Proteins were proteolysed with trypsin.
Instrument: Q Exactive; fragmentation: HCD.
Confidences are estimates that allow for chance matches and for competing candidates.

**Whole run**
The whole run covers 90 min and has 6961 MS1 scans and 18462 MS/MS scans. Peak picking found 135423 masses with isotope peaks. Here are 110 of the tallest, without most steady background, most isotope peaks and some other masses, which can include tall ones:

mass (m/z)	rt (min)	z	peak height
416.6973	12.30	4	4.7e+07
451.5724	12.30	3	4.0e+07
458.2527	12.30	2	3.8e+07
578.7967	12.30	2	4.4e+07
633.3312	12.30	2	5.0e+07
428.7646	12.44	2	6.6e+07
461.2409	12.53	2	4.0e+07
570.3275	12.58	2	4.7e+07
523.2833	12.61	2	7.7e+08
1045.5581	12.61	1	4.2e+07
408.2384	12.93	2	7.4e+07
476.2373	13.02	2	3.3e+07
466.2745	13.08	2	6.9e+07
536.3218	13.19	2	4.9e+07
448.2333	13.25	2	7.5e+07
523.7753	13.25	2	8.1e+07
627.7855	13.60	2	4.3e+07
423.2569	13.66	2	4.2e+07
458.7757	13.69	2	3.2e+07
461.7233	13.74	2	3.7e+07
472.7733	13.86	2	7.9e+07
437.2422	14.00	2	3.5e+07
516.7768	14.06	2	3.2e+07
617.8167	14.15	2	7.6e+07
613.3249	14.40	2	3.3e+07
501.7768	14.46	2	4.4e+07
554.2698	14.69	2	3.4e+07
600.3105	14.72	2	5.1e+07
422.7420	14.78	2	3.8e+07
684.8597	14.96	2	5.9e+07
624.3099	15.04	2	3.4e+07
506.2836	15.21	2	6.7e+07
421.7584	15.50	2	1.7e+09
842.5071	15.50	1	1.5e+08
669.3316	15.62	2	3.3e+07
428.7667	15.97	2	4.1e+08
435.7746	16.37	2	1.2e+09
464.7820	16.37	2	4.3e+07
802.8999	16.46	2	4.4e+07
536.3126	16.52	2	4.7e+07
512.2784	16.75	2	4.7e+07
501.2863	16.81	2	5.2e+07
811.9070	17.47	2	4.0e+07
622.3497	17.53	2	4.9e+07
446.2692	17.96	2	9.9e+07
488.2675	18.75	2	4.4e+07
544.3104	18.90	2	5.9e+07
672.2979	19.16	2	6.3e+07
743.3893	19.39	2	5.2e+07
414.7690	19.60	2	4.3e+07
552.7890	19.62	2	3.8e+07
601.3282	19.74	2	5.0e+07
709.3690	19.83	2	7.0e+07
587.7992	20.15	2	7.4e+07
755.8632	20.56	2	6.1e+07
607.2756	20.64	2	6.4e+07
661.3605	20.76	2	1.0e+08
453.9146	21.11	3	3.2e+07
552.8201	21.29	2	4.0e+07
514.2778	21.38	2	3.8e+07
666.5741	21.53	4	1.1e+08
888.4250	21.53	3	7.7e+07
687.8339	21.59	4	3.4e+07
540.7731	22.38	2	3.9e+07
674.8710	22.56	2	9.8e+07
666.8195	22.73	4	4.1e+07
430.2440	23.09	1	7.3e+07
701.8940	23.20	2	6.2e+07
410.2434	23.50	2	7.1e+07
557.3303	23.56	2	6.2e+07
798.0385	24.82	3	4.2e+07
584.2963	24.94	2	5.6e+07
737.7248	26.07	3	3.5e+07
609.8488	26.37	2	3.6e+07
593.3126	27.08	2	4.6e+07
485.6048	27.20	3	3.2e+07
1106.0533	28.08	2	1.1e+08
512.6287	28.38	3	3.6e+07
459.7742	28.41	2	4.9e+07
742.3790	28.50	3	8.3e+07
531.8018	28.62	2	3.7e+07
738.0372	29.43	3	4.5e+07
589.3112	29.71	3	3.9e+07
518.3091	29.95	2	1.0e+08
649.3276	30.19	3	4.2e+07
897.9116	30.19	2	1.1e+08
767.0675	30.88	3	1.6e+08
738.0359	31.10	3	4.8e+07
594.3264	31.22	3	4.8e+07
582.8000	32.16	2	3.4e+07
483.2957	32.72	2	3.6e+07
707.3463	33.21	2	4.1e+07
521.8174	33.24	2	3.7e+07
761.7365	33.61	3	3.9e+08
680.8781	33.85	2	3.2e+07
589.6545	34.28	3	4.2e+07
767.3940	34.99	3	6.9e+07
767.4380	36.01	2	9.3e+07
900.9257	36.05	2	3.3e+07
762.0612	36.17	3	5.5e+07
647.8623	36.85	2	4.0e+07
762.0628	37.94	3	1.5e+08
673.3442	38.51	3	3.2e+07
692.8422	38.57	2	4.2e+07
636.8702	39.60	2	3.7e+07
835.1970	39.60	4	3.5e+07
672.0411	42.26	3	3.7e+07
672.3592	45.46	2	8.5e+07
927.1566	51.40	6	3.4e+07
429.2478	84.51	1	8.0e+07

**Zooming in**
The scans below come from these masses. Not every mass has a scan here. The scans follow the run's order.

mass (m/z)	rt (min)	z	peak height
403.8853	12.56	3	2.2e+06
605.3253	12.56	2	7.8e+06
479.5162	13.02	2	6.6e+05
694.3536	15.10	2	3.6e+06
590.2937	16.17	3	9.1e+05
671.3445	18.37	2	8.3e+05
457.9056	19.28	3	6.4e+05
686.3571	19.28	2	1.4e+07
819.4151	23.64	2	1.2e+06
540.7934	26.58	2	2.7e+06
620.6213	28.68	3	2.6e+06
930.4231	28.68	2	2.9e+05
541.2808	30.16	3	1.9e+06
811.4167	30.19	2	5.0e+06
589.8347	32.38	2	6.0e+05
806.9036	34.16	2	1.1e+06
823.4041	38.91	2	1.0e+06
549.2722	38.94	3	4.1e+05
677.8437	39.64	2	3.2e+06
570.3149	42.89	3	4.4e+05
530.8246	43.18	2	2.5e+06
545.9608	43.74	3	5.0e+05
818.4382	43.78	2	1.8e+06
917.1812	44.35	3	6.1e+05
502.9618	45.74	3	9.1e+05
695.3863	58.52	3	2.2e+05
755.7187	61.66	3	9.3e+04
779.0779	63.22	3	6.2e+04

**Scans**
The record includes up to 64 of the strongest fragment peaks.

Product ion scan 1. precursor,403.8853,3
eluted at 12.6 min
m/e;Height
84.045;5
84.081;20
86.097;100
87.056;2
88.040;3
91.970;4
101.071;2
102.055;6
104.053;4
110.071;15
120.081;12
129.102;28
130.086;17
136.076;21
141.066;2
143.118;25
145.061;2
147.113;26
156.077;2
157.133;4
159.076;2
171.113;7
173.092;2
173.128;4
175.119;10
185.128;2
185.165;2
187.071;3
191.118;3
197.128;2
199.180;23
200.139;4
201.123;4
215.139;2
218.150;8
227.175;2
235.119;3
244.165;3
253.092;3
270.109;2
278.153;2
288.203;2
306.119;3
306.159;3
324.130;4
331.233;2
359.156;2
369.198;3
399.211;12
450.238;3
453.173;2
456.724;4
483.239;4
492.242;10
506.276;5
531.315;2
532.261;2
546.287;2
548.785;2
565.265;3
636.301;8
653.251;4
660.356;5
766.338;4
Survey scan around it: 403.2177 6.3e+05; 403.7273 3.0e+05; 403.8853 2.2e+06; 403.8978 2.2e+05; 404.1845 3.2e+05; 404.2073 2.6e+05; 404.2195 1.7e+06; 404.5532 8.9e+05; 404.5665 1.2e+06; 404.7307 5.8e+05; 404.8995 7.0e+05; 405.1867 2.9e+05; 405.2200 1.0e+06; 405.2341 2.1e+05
Peak identities: 147.113 is y1, 218.150 is y2, 331.233 is y3, 531.315 is y5, 660.356 is y6, 399.211 is y7(2+), 456.724 is y8(2+), 492.242 is y9(2+), 548.785 is y10(2+), 227.175 is b2, 129.102 is y1-H2O, 130.086 is y1-NH3, 200.139 is y2-H2O, 201.123 is y2-NH3, 483.239 is y9-H2O(2+), 199.180 is a2, 157.133 is internal-IA-CO, 159.076 is internal-AD-CO, 185.128 is internal-IA, 187.071 is internal-AD, 253.092 is internal-DH, 324.130 is internal-ADH, 453.173 is internal-ADHE, 84.045 is immonium E-H2O, 84.081 is immonium K-NH3, 86.097 is immonium L/I, 88.040 is immonium D, 102.055 is immonium E, 110.071 is immonium H
Best candidate: LIADHEAELAK
Confidence in the match: 90%

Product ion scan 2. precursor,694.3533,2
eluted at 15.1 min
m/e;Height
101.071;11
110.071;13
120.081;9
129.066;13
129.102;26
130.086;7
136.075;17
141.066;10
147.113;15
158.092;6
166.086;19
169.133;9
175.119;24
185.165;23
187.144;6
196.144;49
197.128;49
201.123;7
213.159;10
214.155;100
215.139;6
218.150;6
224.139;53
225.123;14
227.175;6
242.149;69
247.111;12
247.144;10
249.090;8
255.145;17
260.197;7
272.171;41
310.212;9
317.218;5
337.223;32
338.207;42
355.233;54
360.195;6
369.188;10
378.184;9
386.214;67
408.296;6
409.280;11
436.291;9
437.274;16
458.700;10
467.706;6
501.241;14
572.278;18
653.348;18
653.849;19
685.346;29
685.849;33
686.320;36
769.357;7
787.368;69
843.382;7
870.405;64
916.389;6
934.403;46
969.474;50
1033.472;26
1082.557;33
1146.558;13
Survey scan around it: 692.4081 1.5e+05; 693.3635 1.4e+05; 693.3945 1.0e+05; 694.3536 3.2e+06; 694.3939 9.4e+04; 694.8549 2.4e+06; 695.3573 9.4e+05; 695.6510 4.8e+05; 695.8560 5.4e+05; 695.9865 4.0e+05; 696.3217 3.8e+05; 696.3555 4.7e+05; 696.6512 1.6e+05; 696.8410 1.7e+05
Peak identities: 175.119 is y1, 272.171 is y2, 386.214 is y3, 501.241 is y4, 572.278 is y5, 686.320 is y6, 787.368 is y7, 934.403 is y8, 467.706 is y8(2+), 1033.472 is y9, 1146.558 is y10, 242.149 is b2, 355.233 is b3, 158.092 is y1-NH3, 255.145 is y2-NH3, 369.188 is y3-NH3, 769.357 is y7-H2O, 870.405 is y8-CH4SO, 916.389 is y8-H2O, 458.700 is y8-H2O(2+), 969.474 is y9-CH4SO, 1082.557 is y10-CH4SO, 224.139 is b2-H2O, 225.123 is b2-NH3, 337.223 is b3-H2O, 338.207 is b3-NH3, 436.291 is b4-H2O, 437.274 is b4-NH3, 101.071 is a1, 214.155 is a2, 685.346 is precursor-H2O(2+), 185.165 is internal-LV-CO, 213.159 is internal-LV, 227.175 is internal-LL, 247.111 is internal-VM(ox), 249.090 is internal-M(ox)T, 360.195 is internal-LVM(ox), 685.849 is precursor-H2O(2+) isotope
Best candidate: QLLVM(ox)TNADNPR
Confidence in the match: 99%

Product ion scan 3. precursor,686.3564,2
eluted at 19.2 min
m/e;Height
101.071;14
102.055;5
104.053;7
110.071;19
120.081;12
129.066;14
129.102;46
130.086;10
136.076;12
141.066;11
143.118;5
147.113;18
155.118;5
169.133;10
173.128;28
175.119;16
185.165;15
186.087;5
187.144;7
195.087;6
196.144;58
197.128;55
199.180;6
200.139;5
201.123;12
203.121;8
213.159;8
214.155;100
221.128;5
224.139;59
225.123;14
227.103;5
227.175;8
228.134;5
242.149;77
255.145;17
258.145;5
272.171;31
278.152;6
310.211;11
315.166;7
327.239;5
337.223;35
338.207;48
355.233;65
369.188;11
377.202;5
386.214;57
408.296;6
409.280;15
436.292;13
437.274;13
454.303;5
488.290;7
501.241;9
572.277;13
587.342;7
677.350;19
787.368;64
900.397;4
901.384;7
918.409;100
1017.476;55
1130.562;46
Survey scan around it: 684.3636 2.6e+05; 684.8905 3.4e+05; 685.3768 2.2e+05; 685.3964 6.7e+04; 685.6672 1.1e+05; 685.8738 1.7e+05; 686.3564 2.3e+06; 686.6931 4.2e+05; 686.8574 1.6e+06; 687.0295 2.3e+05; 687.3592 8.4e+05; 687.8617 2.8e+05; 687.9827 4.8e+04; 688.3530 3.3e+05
Relative to scan 2, the neutral mass is about 15.99 Da lighter. Shared peaks include scan 2's b2, b3, y1, y2, y3, y4, y5 and y7. Shifted by that mass: scan 2's y8 to 918.409, y9 to 1017.476, y10 to 1130.562.
Peak identities: 175.119 is y1, 272.171 is y2, 386.214 is y3, 501.241 is y4, 572.277 is y5, 787.368 is y7, 918.409 is y8, 1017.476 is y9, 1130.562 is y10, 242.149 is b2, 355.233 is b3, 454.303 is b4, 255.145 is y2-NH3, 369.188 is y3-NH3, 900.397 is y8-H2O, 901.384 is y8-NH3, 224.139 is b2-H2O, 225.123 is b2-NH3, 337.223 is b3-H2O, 338.207 is b3-NH3, 436.292 is b4-H2O, 437.274 is b4-NH3, 101.071 is a1, 214.155 is a2, 327.239 is a3, 677.350 is precursor-H2O(2+), 185.165 is internal-LV-CO, 186.087 is internal-NA, 199.180 is internal-LL-CO, 213.159 is internal-LV, 227.175 is internal-LL, 104.053 is immonium M
Best candidate: QLLVMTNADNPR
Confidence in the match: 99%

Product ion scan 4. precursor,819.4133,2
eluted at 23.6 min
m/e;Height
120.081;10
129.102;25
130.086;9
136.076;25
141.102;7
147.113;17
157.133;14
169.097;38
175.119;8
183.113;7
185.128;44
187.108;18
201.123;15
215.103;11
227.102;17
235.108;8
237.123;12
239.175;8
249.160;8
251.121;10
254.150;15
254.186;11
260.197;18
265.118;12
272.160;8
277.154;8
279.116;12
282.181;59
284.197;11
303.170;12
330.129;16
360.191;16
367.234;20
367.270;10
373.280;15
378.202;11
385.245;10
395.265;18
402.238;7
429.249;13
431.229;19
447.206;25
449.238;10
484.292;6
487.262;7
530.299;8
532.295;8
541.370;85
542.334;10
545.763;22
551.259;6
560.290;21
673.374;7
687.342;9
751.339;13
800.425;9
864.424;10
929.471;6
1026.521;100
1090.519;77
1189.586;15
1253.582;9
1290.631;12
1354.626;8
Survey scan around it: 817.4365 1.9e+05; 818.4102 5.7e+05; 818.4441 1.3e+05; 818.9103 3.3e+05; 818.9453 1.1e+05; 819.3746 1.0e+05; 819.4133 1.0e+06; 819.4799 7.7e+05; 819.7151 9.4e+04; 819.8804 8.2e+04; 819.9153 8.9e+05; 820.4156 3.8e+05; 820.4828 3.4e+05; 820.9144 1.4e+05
Peak identities: 175.119 is y1, 551.259 is y4, 751.339 is y6, 864.424 is y7, 1090.519 is y9, 545.763 is y9(2+), 1253.582 is y10, 1354.626 is y11, 185.128 is b2, 284.197 is b3, 385.245 is b4, 487.262 is y4-CH4SO, 687.342 is y6-CH4SO, 800.425 is y7-CH4SO, 929.471 is y8-CH4SO, 1026.521 is y9-CH4SO, 1189.586 is y10-CH4SO, 1290.631 is y11-CH4SO, 367.234 is b4-H2O, 530.299 is b5-H2O, 157.133 is a2, 254.150 is internal-AVT-H2O, 272.160 is internal-AVT, 136.076 is immonium Y
Best candidate: LAVTYPEIAEM(ox)QTR
Confidence in the match: 99%

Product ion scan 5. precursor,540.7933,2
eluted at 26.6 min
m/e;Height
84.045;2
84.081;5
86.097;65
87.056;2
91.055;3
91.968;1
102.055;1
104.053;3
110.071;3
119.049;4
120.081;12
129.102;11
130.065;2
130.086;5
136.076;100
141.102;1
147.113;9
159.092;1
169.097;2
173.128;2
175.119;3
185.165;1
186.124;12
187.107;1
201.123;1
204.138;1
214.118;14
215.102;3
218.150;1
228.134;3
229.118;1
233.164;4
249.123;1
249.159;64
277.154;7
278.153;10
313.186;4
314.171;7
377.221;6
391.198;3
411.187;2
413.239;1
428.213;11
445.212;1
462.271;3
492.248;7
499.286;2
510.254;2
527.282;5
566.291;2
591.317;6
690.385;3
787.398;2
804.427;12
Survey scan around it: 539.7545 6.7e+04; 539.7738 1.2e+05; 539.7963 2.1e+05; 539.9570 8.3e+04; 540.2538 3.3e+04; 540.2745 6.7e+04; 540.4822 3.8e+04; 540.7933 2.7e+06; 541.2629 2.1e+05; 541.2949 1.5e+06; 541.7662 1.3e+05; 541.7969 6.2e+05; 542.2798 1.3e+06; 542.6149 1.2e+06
Peak identities: 147.113 is y1, 278.153 is y2, 377.221 is y3, 492.248 is y4, 591.317 is y5, 690.385 is y6, 804.427 is y7, 277.154 is b2, 391.198 is b3, 129.102 is y1-H2O, 130.086 is y1-NH3, 787.398 is y7-NH3, 249.159 is a2, 186.124 is internal-NV-CO, 187.107 is internal-VD-CO, 214.118 is internal-NV, 215.102 is internal-VD, 228.134 is internal-IN, 313.186 is internal-NVV, 314.171 is internal-VVD, 413.239 is internal-VVDV, 428.213 is internal-NVVD, 445.212 is internal-VDVM, 84.081 is immonium K-NH3, 86.097 is immonium L/I, 87.056 is immonium N, 104.053 is immonium M, 136.076 is immonium Y
Best candidate: YINVVDVMK
Confidence in the match: 99%

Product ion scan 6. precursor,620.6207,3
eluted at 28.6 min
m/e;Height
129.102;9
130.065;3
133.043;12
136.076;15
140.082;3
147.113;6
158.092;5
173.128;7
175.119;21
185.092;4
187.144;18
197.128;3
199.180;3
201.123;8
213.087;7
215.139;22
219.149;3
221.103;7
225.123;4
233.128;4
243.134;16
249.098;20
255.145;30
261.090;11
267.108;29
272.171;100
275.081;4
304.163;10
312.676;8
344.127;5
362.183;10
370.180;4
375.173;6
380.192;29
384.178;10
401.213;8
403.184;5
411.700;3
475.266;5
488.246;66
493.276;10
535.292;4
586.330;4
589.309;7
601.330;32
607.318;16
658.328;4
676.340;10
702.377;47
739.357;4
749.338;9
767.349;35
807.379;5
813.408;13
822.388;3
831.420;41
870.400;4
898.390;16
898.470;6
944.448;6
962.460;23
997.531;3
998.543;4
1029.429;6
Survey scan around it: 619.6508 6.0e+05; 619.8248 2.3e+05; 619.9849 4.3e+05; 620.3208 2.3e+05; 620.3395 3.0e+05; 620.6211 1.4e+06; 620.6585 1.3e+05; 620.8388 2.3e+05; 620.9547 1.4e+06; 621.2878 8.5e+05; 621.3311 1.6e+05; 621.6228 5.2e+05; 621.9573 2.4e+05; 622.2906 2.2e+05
Peak identities: 175.119 is y1, 272.171 is y2, 401.213 is y3, 488.246 is y4, 601.330 is y5, 702.377 is y6, 831.420 is y7, 962.460 is y8, 267.108 is b2, 380.192 is b3, 493.276 is b4, 607.318 is b5, 304.163 is b5(2+), 767.349 is b6, 384.178 is b6(2+), 898.390 is b7, 1029.429 is b8, 158.092 is y1-NH3, 255.145 is y2-NH3, 813.408 is y7-H2O, 944.448 is y8-H2O, 249.098 is b2-H2O, 362.183 is b3-H2O, 475.266 is b4-H2O, 589.309 is b5-H2O, 749.338 is b6-H2O, 375.173 is b6-H2O(2+), 739.357 is a6, 870.400 is a7, 173.128 is internal-IS-CO, 187.144 is internal-TI-CO, 197.128 is internal-TI-H2O, 201.123 is internal-IS, 215.139 is internal-TI, 261.090 is internal-ME, 275.081 is internal-NC(cam), 133.043 is immonium C(cam)
Best candidate: EHILNC(cam)MMETISEPR
Confidence in the match: 99%

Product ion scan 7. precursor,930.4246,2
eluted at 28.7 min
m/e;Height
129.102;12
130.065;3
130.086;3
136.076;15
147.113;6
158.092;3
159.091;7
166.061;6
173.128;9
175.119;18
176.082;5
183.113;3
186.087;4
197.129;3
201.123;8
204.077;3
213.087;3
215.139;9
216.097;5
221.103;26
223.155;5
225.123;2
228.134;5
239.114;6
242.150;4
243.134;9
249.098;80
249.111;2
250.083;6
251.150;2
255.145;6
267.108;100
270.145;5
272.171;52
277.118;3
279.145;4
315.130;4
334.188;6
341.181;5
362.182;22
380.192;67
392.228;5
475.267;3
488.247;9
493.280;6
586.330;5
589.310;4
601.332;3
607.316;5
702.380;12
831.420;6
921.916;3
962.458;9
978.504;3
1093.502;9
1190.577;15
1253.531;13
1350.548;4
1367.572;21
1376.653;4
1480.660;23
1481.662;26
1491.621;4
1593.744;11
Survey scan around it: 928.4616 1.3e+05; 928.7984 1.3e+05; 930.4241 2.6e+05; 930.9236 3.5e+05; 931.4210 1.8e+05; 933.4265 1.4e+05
The same neutral mass as scan 6, at another charge and at about the same time. The peaks in common include scan 6's b5, y1, y2, y4, y5, y6, y7 and y8.
Peak identities: 175.119 is y1, 272.171 is y2, 488.247 is y4, 601.332 is y5, 702.380 is y6, 831.420 is y7, 962.458 is y8, 1093.502 is y9, 1253.531 is y10, 1367.572 is y11, 1480.660 is y12, 1593.744 is y13, 267.108 is b2, 380.192 is b3, 493.280 is b4, 607.316 is b5, 158.092 is y1-NH3, 255.145 is y2-NH3, 1350.548 is y11-NH3, 249.098 is b2-H2O, 362.182 is b3-H2O, 475.267 is b4-H2O, 589.310 is b5-H2O, 239.114 is a2, 921.916 is precursor-NH3(2+), 173.128 is internal-IS-CO, 183.113 is internal-IS-H2O, 197.129 is internal-TI-H2O, 201.123 is internal-IS, 215.139 is internal-TI, 223.155 is internal-HI-CO, 228.134 is internal-LN, 251.150 is internal-HI, 1481.662 is y12 isotope
Best candidate: EHILNC(cam)MMETISEPR
Confidence in the match: 99%

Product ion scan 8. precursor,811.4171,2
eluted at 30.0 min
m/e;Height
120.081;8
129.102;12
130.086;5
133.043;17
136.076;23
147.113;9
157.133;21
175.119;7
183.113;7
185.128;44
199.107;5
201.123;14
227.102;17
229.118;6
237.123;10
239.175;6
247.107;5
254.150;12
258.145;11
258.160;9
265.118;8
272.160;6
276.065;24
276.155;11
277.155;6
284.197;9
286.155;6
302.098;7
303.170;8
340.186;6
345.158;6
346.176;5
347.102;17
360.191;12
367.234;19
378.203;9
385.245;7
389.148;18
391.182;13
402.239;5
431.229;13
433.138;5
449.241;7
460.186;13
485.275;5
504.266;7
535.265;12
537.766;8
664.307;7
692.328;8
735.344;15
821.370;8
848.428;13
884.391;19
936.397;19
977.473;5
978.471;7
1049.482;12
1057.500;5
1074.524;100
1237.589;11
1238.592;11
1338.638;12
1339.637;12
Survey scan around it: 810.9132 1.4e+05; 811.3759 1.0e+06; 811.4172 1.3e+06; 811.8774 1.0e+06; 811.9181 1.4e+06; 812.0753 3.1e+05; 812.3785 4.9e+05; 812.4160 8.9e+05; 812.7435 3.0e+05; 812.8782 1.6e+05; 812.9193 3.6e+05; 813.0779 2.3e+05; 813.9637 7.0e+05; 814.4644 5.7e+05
Relative to scan 4, this peptide measures about 15.99 Da lighter. The peaks in common include scan 4's b2, b3, b4 and y1. Shifted by that mass, divided by the ion's charge: scan 4's y4 to 535.265, y6 to 735.344, y7 to 848.428, y9 to 1074.524, y9(2+) to 537.766.
Peak identities: 175.119 is y1, 535.265 is y4, 664.307 is y5, 735.344 is y6, 848.428 is y7, 977.473 is y8, 1074.524 is y9, 537.766 is y9(2+), 1237.589 is y10, 1338.638 is y11, 185.128 is b2, 284.197 is b3, 385.245 is b4, 1057.500 is y9-NH3, 367.234 is b4-H2O, 157.133 is a2, 183.113 is internal-VT-H2O, 199.107 is internal-PE-CO, 201.123 is internal-VT, 227.102 is internal-PE, 237.123 is internal-TY-CO, 247.107 is internal-TY-H2O, 254.150 is internal-AVT-H2O, 265.118 is internal-TY, 272.160 is internal-AVT, 340.186 is internal-PEI, 389.148 is internal-EMQ, 460.186 is internal-AEMQ, 136.076 is immonium Y, 1238.592 is y10 isotope, 1339.637 is y11 isotope
Best candidate: LAVTYPEIAEMQTR
Confidence in the match: 99%

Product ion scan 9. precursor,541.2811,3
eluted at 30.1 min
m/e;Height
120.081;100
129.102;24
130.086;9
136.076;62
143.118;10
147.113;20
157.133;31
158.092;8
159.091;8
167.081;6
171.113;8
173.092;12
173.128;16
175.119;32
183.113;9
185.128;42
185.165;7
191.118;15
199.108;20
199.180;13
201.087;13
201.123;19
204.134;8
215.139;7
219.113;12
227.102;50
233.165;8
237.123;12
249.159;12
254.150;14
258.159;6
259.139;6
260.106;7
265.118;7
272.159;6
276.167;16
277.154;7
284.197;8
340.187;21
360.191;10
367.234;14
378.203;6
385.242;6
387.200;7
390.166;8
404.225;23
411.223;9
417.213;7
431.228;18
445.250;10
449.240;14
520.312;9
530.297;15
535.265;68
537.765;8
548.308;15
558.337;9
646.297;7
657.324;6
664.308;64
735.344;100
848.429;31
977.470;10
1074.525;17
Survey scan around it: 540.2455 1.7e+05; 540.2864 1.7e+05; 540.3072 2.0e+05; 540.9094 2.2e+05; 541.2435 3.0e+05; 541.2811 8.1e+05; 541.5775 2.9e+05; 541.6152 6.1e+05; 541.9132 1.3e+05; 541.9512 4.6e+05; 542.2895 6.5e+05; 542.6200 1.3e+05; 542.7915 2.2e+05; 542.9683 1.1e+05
Same neutral mass as scan 8, at another charge and at about the same time. Shared peaks include that scan's y1, y4, y5, y6, y7, y8, y9 and y9(2+).
Peak identities: 175.119 is y1, 276.167 is y2, 404.225 is y3, 535.265 is y4, 664.308 is y5, 735.344 is y6, 848.429 is y7, 977.470 is y8, 1074.525 is y9, 537.765 is y9(2+), 185.128 is b2, 284.197 is b3, 385.242 is b4, 548.308 is b5, 158.092 is y1-NH3, 258.159 is y2-H2O, 259.139 is y2-NH3, 387.200 is y3-NH3, 646.297 is y5-H2O, 367.234 is b4-H2O, 530.297 is b5-H2O, 157.133 is a2, 520.312 is a5, 143.118 is internal-AV-CO, 171.113 is internal-AV, 173.092 is internal-AE-CO, 173.128 is internal-VT-CO, 183.113 is internal-VT-H2O, 199.108 is internal-PE-CO, 201.087 is internal-AE, 201.123 is internal-VT, 227.102 is internal-PE, 237.123 is internal-TY-CO, 254.150 is internal-AVT-H2O, 260.106 is internal-MQ, 265.118 is internal-TY, 272.159 is internal-AVT, 340.187 is internal-PEI, 390.166 is internal-YPE, 411.223 is internal-PEIA, 136.076 is immonium Y
Best candidate: LAVTYPEIAEMQTR
Confidence in the match: 99%

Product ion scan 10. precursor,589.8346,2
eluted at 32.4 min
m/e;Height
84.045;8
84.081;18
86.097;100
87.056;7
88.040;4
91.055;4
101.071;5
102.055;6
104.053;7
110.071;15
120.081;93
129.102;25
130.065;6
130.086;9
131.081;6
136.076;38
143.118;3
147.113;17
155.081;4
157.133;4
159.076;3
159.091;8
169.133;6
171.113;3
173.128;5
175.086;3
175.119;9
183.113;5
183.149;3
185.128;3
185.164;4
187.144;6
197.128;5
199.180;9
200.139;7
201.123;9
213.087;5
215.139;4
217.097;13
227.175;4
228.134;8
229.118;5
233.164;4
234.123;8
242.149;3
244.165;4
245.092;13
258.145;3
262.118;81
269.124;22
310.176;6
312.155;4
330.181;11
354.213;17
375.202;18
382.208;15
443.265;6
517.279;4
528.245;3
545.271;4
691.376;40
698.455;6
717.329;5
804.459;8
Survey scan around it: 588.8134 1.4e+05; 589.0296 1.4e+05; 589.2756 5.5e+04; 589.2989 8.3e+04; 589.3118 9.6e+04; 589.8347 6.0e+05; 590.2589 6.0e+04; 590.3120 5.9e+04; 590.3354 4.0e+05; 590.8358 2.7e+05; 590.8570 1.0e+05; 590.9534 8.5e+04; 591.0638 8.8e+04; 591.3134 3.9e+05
Peak identities: 147.113 is y1, 310.176 is y2, 691.376 is y6, 804.459 is y7, 262.118 is b2, 375.202 is b3, 129.102 is y1-H2O, 130.086 is y1-NH3, 245.092 is b2-NH3, 234.123 is a2, 155.081 is internal-PG, 199.180 is internal-LL-CO, 200.139 is internal-NL-CO, 227.175 is internal-LL, 228.134 is internal-NL, 269.124 is internal-PGN, 382.208 is internal-LPGN, 545.271 is internal-PGNIY, 84.081 is immonium K-NH3, 86.097 is immonium L/I, 87.056 is immonium N, 120.081 is immonium F, 136.076 is immonium Y
Best candidate: FNLLPGNIYK
Confidence in the match: 75%

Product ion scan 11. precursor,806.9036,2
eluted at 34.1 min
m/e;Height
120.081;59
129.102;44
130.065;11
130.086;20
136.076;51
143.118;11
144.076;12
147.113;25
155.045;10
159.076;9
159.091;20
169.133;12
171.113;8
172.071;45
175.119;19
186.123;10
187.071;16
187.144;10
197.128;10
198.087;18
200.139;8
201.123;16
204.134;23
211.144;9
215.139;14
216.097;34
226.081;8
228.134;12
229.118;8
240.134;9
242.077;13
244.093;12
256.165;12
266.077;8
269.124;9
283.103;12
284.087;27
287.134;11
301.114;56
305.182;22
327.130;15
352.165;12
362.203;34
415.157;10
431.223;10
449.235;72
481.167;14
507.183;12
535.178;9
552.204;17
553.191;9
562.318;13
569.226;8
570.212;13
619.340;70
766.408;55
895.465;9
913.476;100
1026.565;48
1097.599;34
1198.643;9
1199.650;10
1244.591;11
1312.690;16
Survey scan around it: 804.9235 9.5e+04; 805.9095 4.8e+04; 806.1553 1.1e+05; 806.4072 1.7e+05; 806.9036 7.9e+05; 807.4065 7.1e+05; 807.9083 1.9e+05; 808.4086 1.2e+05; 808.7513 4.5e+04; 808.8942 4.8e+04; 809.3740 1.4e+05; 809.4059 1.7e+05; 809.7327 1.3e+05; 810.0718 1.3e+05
Peak identities: 147.113 is y1, 204.134 is y2, 305.182 is y3, 362.203 is y4, 449.235 is y5, 562.318 is y6, 619.340 is y7, 766.408 is y8, 913.476 is y9, 1026.565 is y10, 1097.599 is y11, 1198.643 is y12, 1312.690 is y13, 172.071 is b2, 301.114 is b3, 415.157 is b4, 129.102 is y1-H2O, 130.086 is y1-NH3, 186.123 is y2-H2O, 431.223 is y5-H2O, 895.465 is y9-H2O, 155.045 is b2-NH3, 283.103 is b3-H2O, 284.087 is b3-NH3, 569.226 is b6-H2O, 570.212 is b6-NH3, 144.076 is a2, 143.118 is internal-GL-CO, 159.076 is internal-GT, 171.113 is internal-GL, 187.071 is internal-GE, 198.087 is internal-NT-H2O, 201.123 is internal-LS, 216.097 is internal-NT, 226.081 is internal-EN-H2O, 244.093 is internal-EN, 269.124 is internal-NTA-H2O, 287.134 is internal-NTA, 352.165 is internal-FFG, 120.081 is immonium F, 1199.650 is y12 isotope
Best candidate: NGENTAIFFGLSGTGK
Confidence in the match: 50%
Competing matches: NGENTALFFGLSGTGK (prob. 50%)

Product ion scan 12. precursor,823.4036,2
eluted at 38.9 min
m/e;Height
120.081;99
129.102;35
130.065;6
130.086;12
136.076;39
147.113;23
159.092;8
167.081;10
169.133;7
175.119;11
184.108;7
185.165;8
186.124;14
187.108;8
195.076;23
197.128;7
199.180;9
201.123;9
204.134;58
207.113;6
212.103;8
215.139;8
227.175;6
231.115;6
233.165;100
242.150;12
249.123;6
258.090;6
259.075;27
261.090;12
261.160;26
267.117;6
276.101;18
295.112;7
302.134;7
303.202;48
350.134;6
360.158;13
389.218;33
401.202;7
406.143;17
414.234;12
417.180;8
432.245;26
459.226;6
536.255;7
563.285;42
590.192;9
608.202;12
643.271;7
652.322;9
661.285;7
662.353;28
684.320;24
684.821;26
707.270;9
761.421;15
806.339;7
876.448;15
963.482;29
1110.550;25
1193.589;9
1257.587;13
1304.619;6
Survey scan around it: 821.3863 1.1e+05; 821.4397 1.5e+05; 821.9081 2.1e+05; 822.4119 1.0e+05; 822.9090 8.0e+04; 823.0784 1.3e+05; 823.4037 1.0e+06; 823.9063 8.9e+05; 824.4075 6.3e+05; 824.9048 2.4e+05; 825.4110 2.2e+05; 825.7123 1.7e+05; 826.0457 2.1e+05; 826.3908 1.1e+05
Peak identities: 147.113 is y1, 204.134 is y2, 303.202 is y3, 432.245 is y4, 563.285 is y5, 662.353 is y6, 761.421 is y7, 876.448 is y8, 963.482 is y9, 1110.550 is y10, 1257.587 is y11, 261.160 is b2, 389.218 is b3, 536.255 is b4, 129.102 is y1-H2O, 130.086 is y1-NH3, 186.124 is y2-H2O, 187.108 is y2-NH3, 414.234 is y4-H2O, 1193.589 is y11-CH4SO, 684.320 is y12-H2O(2+), 233.165 is a2, 231.115 is internal-VM, 242.150 is internal-IQ, 261.090 is internal-ME, 267.117 is internal-M(ox)F-CO, 276.101 is internal-QM(ox), 295.112 is internal-M(ox)F, 302.134 is internal-SDV, 350.134 is internal-FSD, 360.158 is internal-VME, 401.202 is internal-SDVV, 417.180 is internal-MEVG, 459.226 is internal-VVME, 120.081 is immonium F, 684.821 is y12-H2O(2+) isotope
Best candidate: FIQM(ox)FSDVVMEVGK
Confidence in the match: 99%

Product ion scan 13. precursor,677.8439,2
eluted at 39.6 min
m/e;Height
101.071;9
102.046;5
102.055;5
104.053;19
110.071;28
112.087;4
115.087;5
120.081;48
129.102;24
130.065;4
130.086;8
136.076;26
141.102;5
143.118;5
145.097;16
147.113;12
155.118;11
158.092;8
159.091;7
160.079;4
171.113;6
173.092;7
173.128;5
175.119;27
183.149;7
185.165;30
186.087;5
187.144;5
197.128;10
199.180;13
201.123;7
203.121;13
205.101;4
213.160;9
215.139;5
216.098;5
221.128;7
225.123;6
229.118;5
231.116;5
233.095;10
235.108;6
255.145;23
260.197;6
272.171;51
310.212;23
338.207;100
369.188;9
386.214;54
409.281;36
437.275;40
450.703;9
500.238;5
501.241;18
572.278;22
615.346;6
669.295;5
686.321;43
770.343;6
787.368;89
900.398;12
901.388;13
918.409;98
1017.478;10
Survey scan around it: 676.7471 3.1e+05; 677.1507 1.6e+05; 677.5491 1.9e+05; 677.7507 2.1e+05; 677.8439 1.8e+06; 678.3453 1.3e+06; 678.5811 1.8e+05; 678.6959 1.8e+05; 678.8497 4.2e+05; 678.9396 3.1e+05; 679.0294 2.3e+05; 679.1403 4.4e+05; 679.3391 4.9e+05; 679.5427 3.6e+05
Against scan 3, this peptide measures about 17.03 Da lighter. Shared peaks include scan 3's y1, y2, y3, y4, y5, y7, y8 and y9. Moved by the same mass: scan 3's b2 to 225.123, b3 to 338.207, b4 to 437.275.
Peak identities: 175.119 is y1, 272.171 is y2, 386.214 is y3, 501.241 is y4, 572.278 is y5, 686.321 is y6, 787.368 is y7, 918.409 is y8, 1017.478 is y9, 225.123 is b2, 338.207 is b3, 437.275 is b4, 158.092 is y1-NH3, 255.145 is y2-NH3, 369.188 is y3-NH3, 669.295 is y6-NH3, 770.343 is y7-NH3, 900.398 is y8-H2O, 901.388 is y8-NH3, 450.703 is y8-H2O(2+), 500.238 is y9-H2O(2+), 197.128 is a2, 310.212 is a3, 409.281 is a4, 185.165 is internal-LV-CO, 186.087 is internal-NA, 203.121 is internal-VM-CO, 205.101 is internal-MT-CO, 213.160 is internal-LV, 216.098 is internal-TN, 231.116 is internal-VM, 233.095 is internal-MT, 101.071 is immonium Q, 104.053 is immonium M, 112.087 is immonium R-NH3
Best candidate: (pyro)-QLLVMTNADNPR
Confidence in the match: 99%

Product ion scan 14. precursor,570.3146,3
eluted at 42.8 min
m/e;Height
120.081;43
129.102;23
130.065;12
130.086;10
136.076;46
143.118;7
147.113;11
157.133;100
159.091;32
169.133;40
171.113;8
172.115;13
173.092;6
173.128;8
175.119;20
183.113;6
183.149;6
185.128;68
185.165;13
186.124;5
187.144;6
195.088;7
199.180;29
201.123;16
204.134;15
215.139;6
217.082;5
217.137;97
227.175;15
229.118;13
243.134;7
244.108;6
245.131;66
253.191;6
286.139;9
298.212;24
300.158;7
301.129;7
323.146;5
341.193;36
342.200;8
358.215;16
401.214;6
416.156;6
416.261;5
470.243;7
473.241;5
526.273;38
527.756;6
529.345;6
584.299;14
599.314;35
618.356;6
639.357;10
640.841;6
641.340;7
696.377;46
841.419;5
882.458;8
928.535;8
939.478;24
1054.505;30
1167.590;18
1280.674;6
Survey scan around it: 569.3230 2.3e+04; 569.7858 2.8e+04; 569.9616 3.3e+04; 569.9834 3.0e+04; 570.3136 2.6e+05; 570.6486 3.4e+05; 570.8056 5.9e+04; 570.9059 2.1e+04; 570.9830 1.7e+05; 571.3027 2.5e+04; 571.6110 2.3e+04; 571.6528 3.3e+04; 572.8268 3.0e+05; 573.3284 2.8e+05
Peak identities: 147.113 is y1, 204.134 is y2, 341.193 is y3, 526.273 is y5, 639.357 is y6, 696.377 is y7, 882.458 is y8, 939.478 is y9, 470.243 is y9(2+), 1054.505 is y10, 527.756 is y10(2+), 1167.590 is y11, 584.299 is y11(2+), 1280.674 is y12, 640.841 is y12(2+), 185.128 is b2, 298.212 is b3, 129.102 is y1-H2O, 130.086 is y1-NH3, 186.124 is y2-H2O, 157.133 is a2, 143.118 is internal-GI-CO, 171.113 is internal-GI, 195.088 is internal-HG, 199.180 is internal-LL-CO, 201.123 is internal-LD-CO, 217.137 is internal-LM-CO, 227.175 is internal-LL, 229.118 is internal-LD, 244.108 is internal-GW, 245.131 is internal-LM, 286.139 is internal-LDG, 301.129 is internal-GWG, 323.146 is internal-GQH, 342.200 is internal-ILD, 358.215 is internal-LLM, 416.156 is internal-DGWG, 473.241 is internal-MILD, 159.091 is immonium W, 641.340 is y12(2+) isotope
Best candidate: ALLMILDGWGIGQHGK
Confidence in the match: 99%

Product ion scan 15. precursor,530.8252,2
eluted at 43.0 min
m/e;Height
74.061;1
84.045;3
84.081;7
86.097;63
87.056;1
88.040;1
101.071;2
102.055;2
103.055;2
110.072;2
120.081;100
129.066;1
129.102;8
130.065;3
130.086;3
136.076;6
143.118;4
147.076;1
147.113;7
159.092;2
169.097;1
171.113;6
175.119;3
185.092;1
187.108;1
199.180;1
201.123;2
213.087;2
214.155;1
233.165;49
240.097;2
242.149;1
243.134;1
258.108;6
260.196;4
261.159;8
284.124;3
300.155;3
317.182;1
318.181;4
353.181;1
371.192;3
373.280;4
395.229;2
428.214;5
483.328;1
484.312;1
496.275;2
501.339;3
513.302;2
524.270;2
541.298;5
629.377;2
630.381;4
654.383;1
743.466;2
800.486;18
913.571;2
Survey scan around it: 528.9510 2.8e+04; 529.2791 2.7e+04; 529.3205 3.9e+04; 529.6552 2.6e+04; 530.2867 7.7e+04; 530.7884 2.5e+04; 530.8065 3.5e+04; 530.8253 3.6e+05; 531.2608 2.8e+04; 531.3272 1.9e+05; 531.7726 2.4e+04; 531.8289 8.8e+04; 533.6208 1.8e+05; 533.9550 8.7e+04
Peak identities: 147.113 is y1, 260.196 is y2, 373.280 is y3, 501.339 is y4, 630.381 is y5, 743.466 is y6, 800.486 is y7, 913.571 is y8, 261.159 is b2, 318.181 is b3, 129.102 is y1-H2O, 130.086 is y1-NH3, 483.328 is y4-H2O, 484.312 is y4-NH3, 233.165 is a2, 143.118 is internal-LG-CO, 171.113 is internal-LG, 214.155 is internal-QI-CO, 240.097 is internal-EQ-H2O, 242.149 is internal-QI, 243.134 is internal-LE, 258.108 is internal-EQ, 300.155 is internal-GLE, 353.181 is internal-LEQ-H2O, 371.192 is internal-LEQ, 428.214 is internal-GLEQ, 84.045 is immonium E-H2O, 84.081 is immonium K-NH3, 86.097 is immonium L/I, 101.071 is immonium Q, 102.055 is immonium E, 120.081 is immonium F
Best candidate: FLGLEQILK
Confidence in the match: 99%

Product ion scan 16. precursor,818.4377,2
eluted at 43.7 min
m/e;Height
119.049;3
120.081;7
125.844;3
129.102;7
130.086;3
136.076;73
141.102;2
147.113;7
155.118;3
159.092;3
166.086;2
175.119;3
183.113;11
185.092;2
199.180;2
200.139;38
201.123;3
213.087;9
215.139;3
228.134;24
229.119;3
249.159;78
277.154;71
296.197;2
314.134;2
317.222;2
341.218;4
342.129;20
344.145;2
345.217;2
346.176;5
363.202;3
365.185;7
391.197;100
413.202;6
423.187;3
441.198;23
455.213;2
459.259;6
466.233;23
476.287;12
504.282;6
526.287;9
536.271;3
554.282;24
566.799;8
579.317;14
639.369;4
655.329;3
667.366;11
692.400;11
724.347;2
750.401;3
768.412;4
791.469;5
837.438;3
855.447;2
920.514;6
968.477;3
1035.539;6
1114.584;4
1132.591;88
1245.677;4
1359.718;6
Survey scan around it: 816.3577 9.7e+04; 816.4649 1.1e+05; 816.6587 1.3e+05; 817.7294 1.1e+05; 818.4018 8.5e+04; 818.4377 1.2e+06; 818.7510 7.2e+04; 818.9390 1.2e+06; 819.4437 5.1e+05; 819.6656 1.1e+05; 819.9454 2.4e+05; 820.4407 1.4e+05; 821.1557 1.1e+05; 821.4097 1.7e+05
Peak identities: 147.113 is y1, 365.185 is y3, 466.233 is y4, 579.317 is y5, 692.400 is y6, 791.469 is y7, 920.514 is y8, 1035.539 is y9, 1132.591 is y10, 566.799 is y10(2+), 1245.677 is y11, 1359.718 is y12, 277.154 is b2, 391.197 is b3, 504.282 is b4, 129.102 is y1-H2O, 130.086 is y1-NH3, 1114.584 is y10-H2O, 249.159 is a2, 363.202 is a3, 476.287 is a4, 185.092 is internal-PD-CO, 200.139 is internal-LN-CO, 201.123 is internal-EV-CO, 213.087 is internal-PD, 215.139 is internal-IT, 228.134 is internal-LN, 229.119 is internal-EV, 341.218 is internal-LNI, 342.129 is internal-PDE, 344.145 is internal-DEV, 441.198 is internal-PDEV, 455.213 is internal-IPDE, 554.282 is internal-PDEVL, 667.366 is internal-PDEVLI, 136.076 is immonium Y
Best candidate: YLNIPDEVLITSMK
Confidence in the match: 99%

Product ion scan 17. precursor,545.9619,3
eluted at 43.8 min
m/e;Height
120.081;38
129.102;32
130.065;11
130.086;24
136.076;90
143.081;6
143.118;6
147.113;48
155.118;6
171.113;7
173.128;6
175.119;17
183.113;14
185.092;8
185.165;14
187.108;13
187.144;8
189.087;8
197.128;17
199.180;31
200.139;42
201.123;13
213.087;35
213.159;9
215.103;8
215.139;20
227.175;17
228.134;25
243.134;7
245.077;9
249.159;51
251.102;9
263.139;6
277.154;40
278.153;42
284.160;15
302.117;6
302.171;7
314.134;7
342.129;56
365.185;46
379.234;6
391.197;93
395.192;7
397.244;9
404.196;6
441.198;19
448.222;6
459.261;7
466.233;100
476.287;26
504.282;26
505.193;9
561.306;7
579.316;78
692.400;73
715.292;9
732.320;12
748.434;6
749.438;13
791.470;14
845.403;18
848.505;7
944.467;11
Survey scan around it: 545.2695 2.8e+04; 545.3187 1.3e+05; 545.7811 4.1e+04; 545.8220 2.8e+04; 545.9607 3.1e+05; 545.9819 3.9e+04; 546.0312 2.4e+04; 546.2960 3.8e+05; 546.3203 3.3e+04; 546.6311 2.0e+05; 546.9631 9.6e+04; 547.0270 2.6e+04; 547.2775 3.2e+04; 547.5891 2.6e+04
Same neutral mass as scan 16, in a different charge state and at about the same time. The peaks in common include scan 16's b3, b4, y1, y3, y4, y5, y6 and y7.
Peak identities: 147.113 is y1, 278.153 is y2, 365.185 is y3, 466.233 is y4, 579.316 is y5, 692.400 is y6, 791.470 is y7, 277.154 is b2, 391.197 is b3, 504.282 is b4, 845.403 is b7, 944.467 is b8, 129.102 is y1-H2O, 130.086 is y1-NH3, 448.222 is y4-H2O, 561.306 is y5-H2O, 249.159 is a2, 476.287 is a4, 185.092 is internal-PD-CO, 185.165 is internal-VL-CO, 187.144 is internal-IT-CO, 189.087 is internal-TS, 197.128 is internal-IT-H2O, 199.180 is internal-LI-CO, 200.139 is internal-LN-CO, 213.087 is internal-PD, 213.159 is internal-VL, 215.139 is internal-IT, 227.175 is internal-LI, 228.134 is internal-LN, 245.077 is internal-DE, 284.160 is internal-ITS-H2O, 302.171 is internal-ITS, 342.129 is internal-PDE, 441.198 is internal-PDEV, 136.076 is immonium Y
Best candidate: YLNIPDEVLITSMK
Confidence in the match: 99%

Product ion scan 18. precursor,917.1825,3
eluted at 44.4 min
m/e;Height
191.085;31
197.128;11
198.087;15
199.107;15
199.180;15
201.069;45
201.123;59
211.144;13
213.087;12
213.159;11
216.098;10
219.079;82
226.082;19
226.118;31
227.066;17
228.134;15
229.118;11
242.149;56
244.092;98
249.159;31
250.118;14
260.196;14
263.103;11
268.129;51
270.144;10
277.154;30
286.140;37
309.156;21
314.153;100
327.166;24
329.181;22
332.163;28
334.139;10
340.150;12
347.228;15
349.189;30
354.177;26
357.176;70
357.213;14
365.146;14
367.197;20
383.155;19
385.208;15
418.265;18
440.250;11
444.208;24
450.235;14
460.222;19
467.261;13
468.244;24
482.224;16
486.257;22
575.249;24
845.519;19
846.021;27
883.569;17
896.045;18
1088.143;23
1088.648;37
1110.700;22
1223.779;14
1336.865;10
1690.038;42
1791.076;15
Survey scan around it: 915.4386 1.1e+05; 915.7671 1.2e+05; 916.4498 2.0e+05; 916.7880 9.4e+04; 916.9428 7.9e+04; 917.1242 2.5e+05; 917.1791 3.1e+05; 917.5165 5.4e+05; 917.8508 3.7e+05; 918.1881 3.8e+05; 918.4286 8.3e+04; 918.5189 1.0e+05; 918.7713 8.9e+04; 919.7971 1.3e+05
Peak identities: 260.196 is y2, 347.228 is y3, 418.265 is y4, 883.569 is y8, 1110.700 is y10, 1223.779 is y11, 1336.865 is y12, 1690.038 is y15, 845.519 is y15(2+), 1791.076 is y16, 896.045 is y16(2+), 1088.143 is y20(2+), 219.079 is b2, 332.163 is b3, 460.222 is b4, 575.249 is b5, 201.123 is y4-NH3(2+), 201.069 is b2-H2O, 314.153 is b3-H2O, 191.085 is a2, 268.129 is internal-PST-H2O, 286.140 is internal-PST, 309.156 is internal-TPQ-H2O, 327.166 is internal-TPQ, 329.181 is internal-SIQ, 354.177 is internal-PQQ, 357.176 is internal-IQD, 385.208 is internal-PSTV, 444.208 is internal-SIQD, 467.261 is internal-PQQL, 486.257 is internal-PSTVT, 846.021 is y15(2+) isotope, 1088.648 is y20(2+) isotope
Best candidate: MSIQDPSTVTPQQLINIRPIVASIK
Confidence in the match: 99%

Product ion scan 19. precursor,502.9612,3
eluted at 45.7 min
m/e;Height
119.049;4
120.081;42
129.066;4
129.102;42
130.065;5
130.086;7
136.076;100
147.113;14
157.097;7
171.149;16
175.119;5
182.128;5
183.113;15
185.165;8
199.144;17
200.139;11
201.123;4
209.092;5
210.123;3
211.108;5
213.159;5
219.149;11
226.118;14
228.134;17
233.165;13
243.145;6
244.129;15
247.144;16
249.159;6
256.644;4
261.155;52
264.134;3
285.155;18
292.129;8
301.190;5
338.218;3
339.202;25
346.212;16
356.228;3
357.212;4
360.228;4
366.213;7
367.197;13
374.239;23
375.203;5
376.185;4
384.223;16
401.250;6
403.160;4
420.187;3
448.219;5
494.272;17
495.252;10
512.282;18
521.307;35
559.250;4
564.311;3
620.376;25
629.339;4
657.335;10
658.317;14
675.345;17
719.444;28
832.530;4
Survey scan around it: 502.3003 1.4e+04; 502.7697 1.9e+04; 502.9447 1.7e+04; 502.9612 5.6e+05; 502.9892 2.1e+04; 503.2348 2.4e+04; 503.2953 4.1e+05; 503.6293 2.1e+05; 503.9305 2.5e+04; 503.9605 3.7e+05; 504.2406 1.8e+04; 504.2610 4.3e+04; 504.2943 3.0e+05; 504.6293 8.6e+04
Peak identities: 147.113 is y1, 261.155 is y2, 374.239 is y3, 521.307 is y4, 620.376 is y5, 719.444 is y6, 360.228 is y6(2+), 832.530 is y7, 228.134 is b2, 285.155 is b3, 384.223 is b4, 512.282 is b5, 675.345 is b6, 129.102 is y1-H2O, 130.086 is y1-NH3, 243.145 is y2-H2O, 244.129 is y2-NH3, 356.228 is y3-H2O, 357.212 is y3-NH3, 210.123 is b2-H2O, 211.108 is b2-NH3, 366.213 is b4-H2O, 367.197 is b4-NH3, 494.272 is b5-H2O, 495.252 is b5-NH3, 657.335 is b6-H2O, 658.317 is b6-NH3, 200.139 is a2, 157.097 is internal-VG, 171.149 is internal-VV-CO, 185.165 is internal-IV-CO, 199.144 is internal-VV, 213.159 is internal-IV, 219.149 is internal-VF-CO, 247.144 is internal-VF, 264.134 is internal-QY-CO, 292.129 is internal-QY, 346.212 is internal-VVF, 375.203 is internal-FLN, 448.219 is internal-GVQY, 120.081 is immonium F, 136.076 is immonium Y
Best candidate: QVGVQYIVVFLNK
Confidence in the match: 75%

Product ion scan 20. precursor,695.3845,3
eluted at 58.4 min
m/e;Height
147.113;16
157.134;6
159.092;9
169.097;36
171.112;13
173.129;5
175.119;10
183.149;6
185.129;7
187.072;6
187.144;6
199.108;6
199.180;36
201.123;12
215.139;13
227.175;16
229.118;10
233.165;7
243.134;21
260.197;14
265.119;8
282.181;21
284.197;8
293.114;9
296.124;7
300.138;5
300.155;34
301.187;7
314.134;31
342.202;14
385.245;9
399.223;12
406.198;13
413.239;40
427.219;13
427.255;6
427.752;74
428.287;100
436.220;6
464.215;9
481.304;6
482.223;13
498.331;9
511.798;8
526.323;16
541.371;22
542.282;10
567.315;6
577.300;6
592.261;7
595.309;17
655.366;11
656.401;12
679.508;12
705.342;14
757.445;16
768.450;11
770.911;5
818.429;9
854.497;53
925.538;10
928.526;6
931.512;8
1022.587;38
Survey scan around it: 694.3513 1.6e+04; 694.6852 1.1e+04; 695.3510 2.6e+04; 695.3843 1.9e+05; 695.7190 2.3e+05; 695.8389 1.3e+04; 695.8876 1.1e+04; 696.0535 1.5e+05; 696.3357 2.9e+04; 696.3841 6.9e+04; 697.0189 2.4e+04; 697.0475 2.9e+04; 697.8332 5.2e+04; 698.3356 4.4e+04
Peak identities: none made
Best candidate: no peptide assigned

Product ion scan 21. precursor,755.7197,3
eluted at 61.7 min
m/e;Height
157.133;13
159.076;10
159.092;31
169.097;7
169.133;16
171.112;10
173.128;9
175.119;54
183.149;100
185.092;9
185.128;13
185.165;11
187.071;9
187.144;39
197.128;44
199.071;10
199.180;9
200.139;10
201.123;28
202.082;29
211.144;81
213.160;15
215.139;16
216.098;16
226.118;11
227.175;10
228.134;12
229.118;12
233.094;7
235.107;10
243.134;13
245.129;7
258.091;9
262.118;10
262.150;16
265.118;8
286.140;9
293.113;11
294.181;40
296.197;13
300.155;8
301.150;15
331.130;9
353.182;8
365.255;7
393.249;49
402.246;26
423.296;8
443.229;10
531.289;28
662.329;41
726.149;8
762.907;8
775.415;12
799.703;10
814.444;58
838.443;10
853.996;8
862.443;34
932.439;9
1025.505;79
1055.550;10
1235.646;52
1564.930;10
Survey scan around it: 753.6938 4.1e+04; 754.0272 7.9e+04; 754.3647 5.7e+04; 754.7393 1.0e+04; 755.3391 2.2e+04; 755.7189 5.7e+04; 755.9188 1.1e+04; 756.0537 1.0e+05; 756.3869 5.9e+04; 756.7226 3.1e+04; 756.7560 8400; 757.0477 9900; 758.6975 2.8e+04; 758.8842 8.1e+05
Peak identities: 175.119 is y1, 402.246 is y3, 531.289 is y4, 662.329 is y5, 775.415 is y6, 862.443 is y7, 1025.505 is y8, 1235.646 is y10, 814.444 is y14(2+), 258.091 is b3-H2O, 294.181 is internal-PPV, 296.197 is internal-PVV, 393.249 is internal-PPVV
Best candidate: GSMFNTPPVVPIYSLMENLR
Confidence in the match: 90%

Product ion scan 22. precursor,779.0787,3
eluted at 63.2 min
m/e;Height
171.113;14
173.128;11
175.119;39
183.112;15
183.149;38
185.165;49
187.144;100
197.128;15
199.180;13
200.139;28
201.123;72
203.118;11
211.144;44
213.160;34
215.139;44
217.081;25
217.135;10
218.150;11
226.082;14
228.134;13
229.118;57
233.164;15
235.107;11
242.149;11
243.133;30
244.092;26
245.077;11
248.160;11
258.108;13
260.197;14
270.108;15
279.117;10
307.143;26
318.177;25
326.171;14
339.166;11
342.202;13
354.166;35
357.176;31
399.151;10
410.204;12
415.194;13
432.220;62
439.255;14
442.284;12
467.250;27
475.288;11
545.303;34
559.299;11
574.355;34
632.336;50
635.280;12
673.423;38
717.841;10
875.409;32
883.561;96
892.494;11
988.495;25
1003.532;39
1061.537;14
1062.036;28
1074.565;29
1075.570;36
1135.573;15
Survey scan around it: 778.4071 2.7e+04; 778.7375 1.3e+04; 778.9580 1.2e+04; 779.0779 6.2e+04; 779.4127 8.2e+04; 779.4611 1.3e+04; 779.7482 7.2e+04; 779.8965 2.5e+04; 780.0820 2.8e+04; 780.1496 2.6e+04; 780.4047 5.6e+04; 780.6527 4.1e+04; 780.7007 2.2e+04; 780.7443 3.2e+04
Peak identities: none made
Best candidate: no confident match

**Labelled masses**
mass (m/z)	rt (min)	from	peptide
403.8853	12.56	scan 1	LIADHEAELAK
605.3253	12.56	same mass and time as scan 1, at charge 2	LIADHEAELAK
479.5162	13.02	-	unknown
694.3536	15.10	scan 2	QLLVM(ox)TNADNPR
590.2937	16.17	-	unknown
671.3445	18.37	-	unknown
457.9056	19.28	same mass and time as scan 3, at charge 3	QLLVMTNADNPR
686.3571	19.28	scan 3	QLLVMTNADNPR
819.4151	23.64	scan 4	LAVTYPEIAEM(ox)QTR
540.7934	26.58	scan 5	YINVVDVMK
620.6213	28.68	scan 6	EHILNC(cam)MMETISEPR
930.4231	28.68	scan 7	EHILNC(cam)MMETISEPR
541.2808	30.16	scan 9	LAVTYPEIAEMQTR
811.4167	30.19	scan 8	LAVTYPEIAEMQTR
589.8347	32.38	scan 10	FNLLPGNIYK (uncertain)
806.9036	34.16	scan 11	NGENTAIFFGLSGTGK (I or L uncertain)
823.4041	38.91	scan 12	FIQM(ox)FSDVVMEVGK
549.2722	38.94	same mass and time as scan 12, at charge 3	FIQM(ox)FSDVVMEVGK
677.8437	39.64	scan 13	(pyro)-QLLVMTNADNPR
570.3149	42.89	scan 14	ALLMILDGWGIGQHGK
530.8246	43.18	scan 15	FLGLEQILK
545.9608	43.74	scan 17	YLNIPDEVLITSMK
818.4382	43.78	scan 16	YLNIPDEVLITSMK
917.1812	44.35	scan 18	MSIQDPSTVTPQQLINIRPIVASIK
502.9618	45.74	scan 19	QVGVQYIVVFLNK (uncertain)
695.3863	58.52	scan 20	unknown
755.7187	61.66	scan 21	GSMFNTPPVVPIYSLMENLR
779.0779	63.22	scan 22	unknown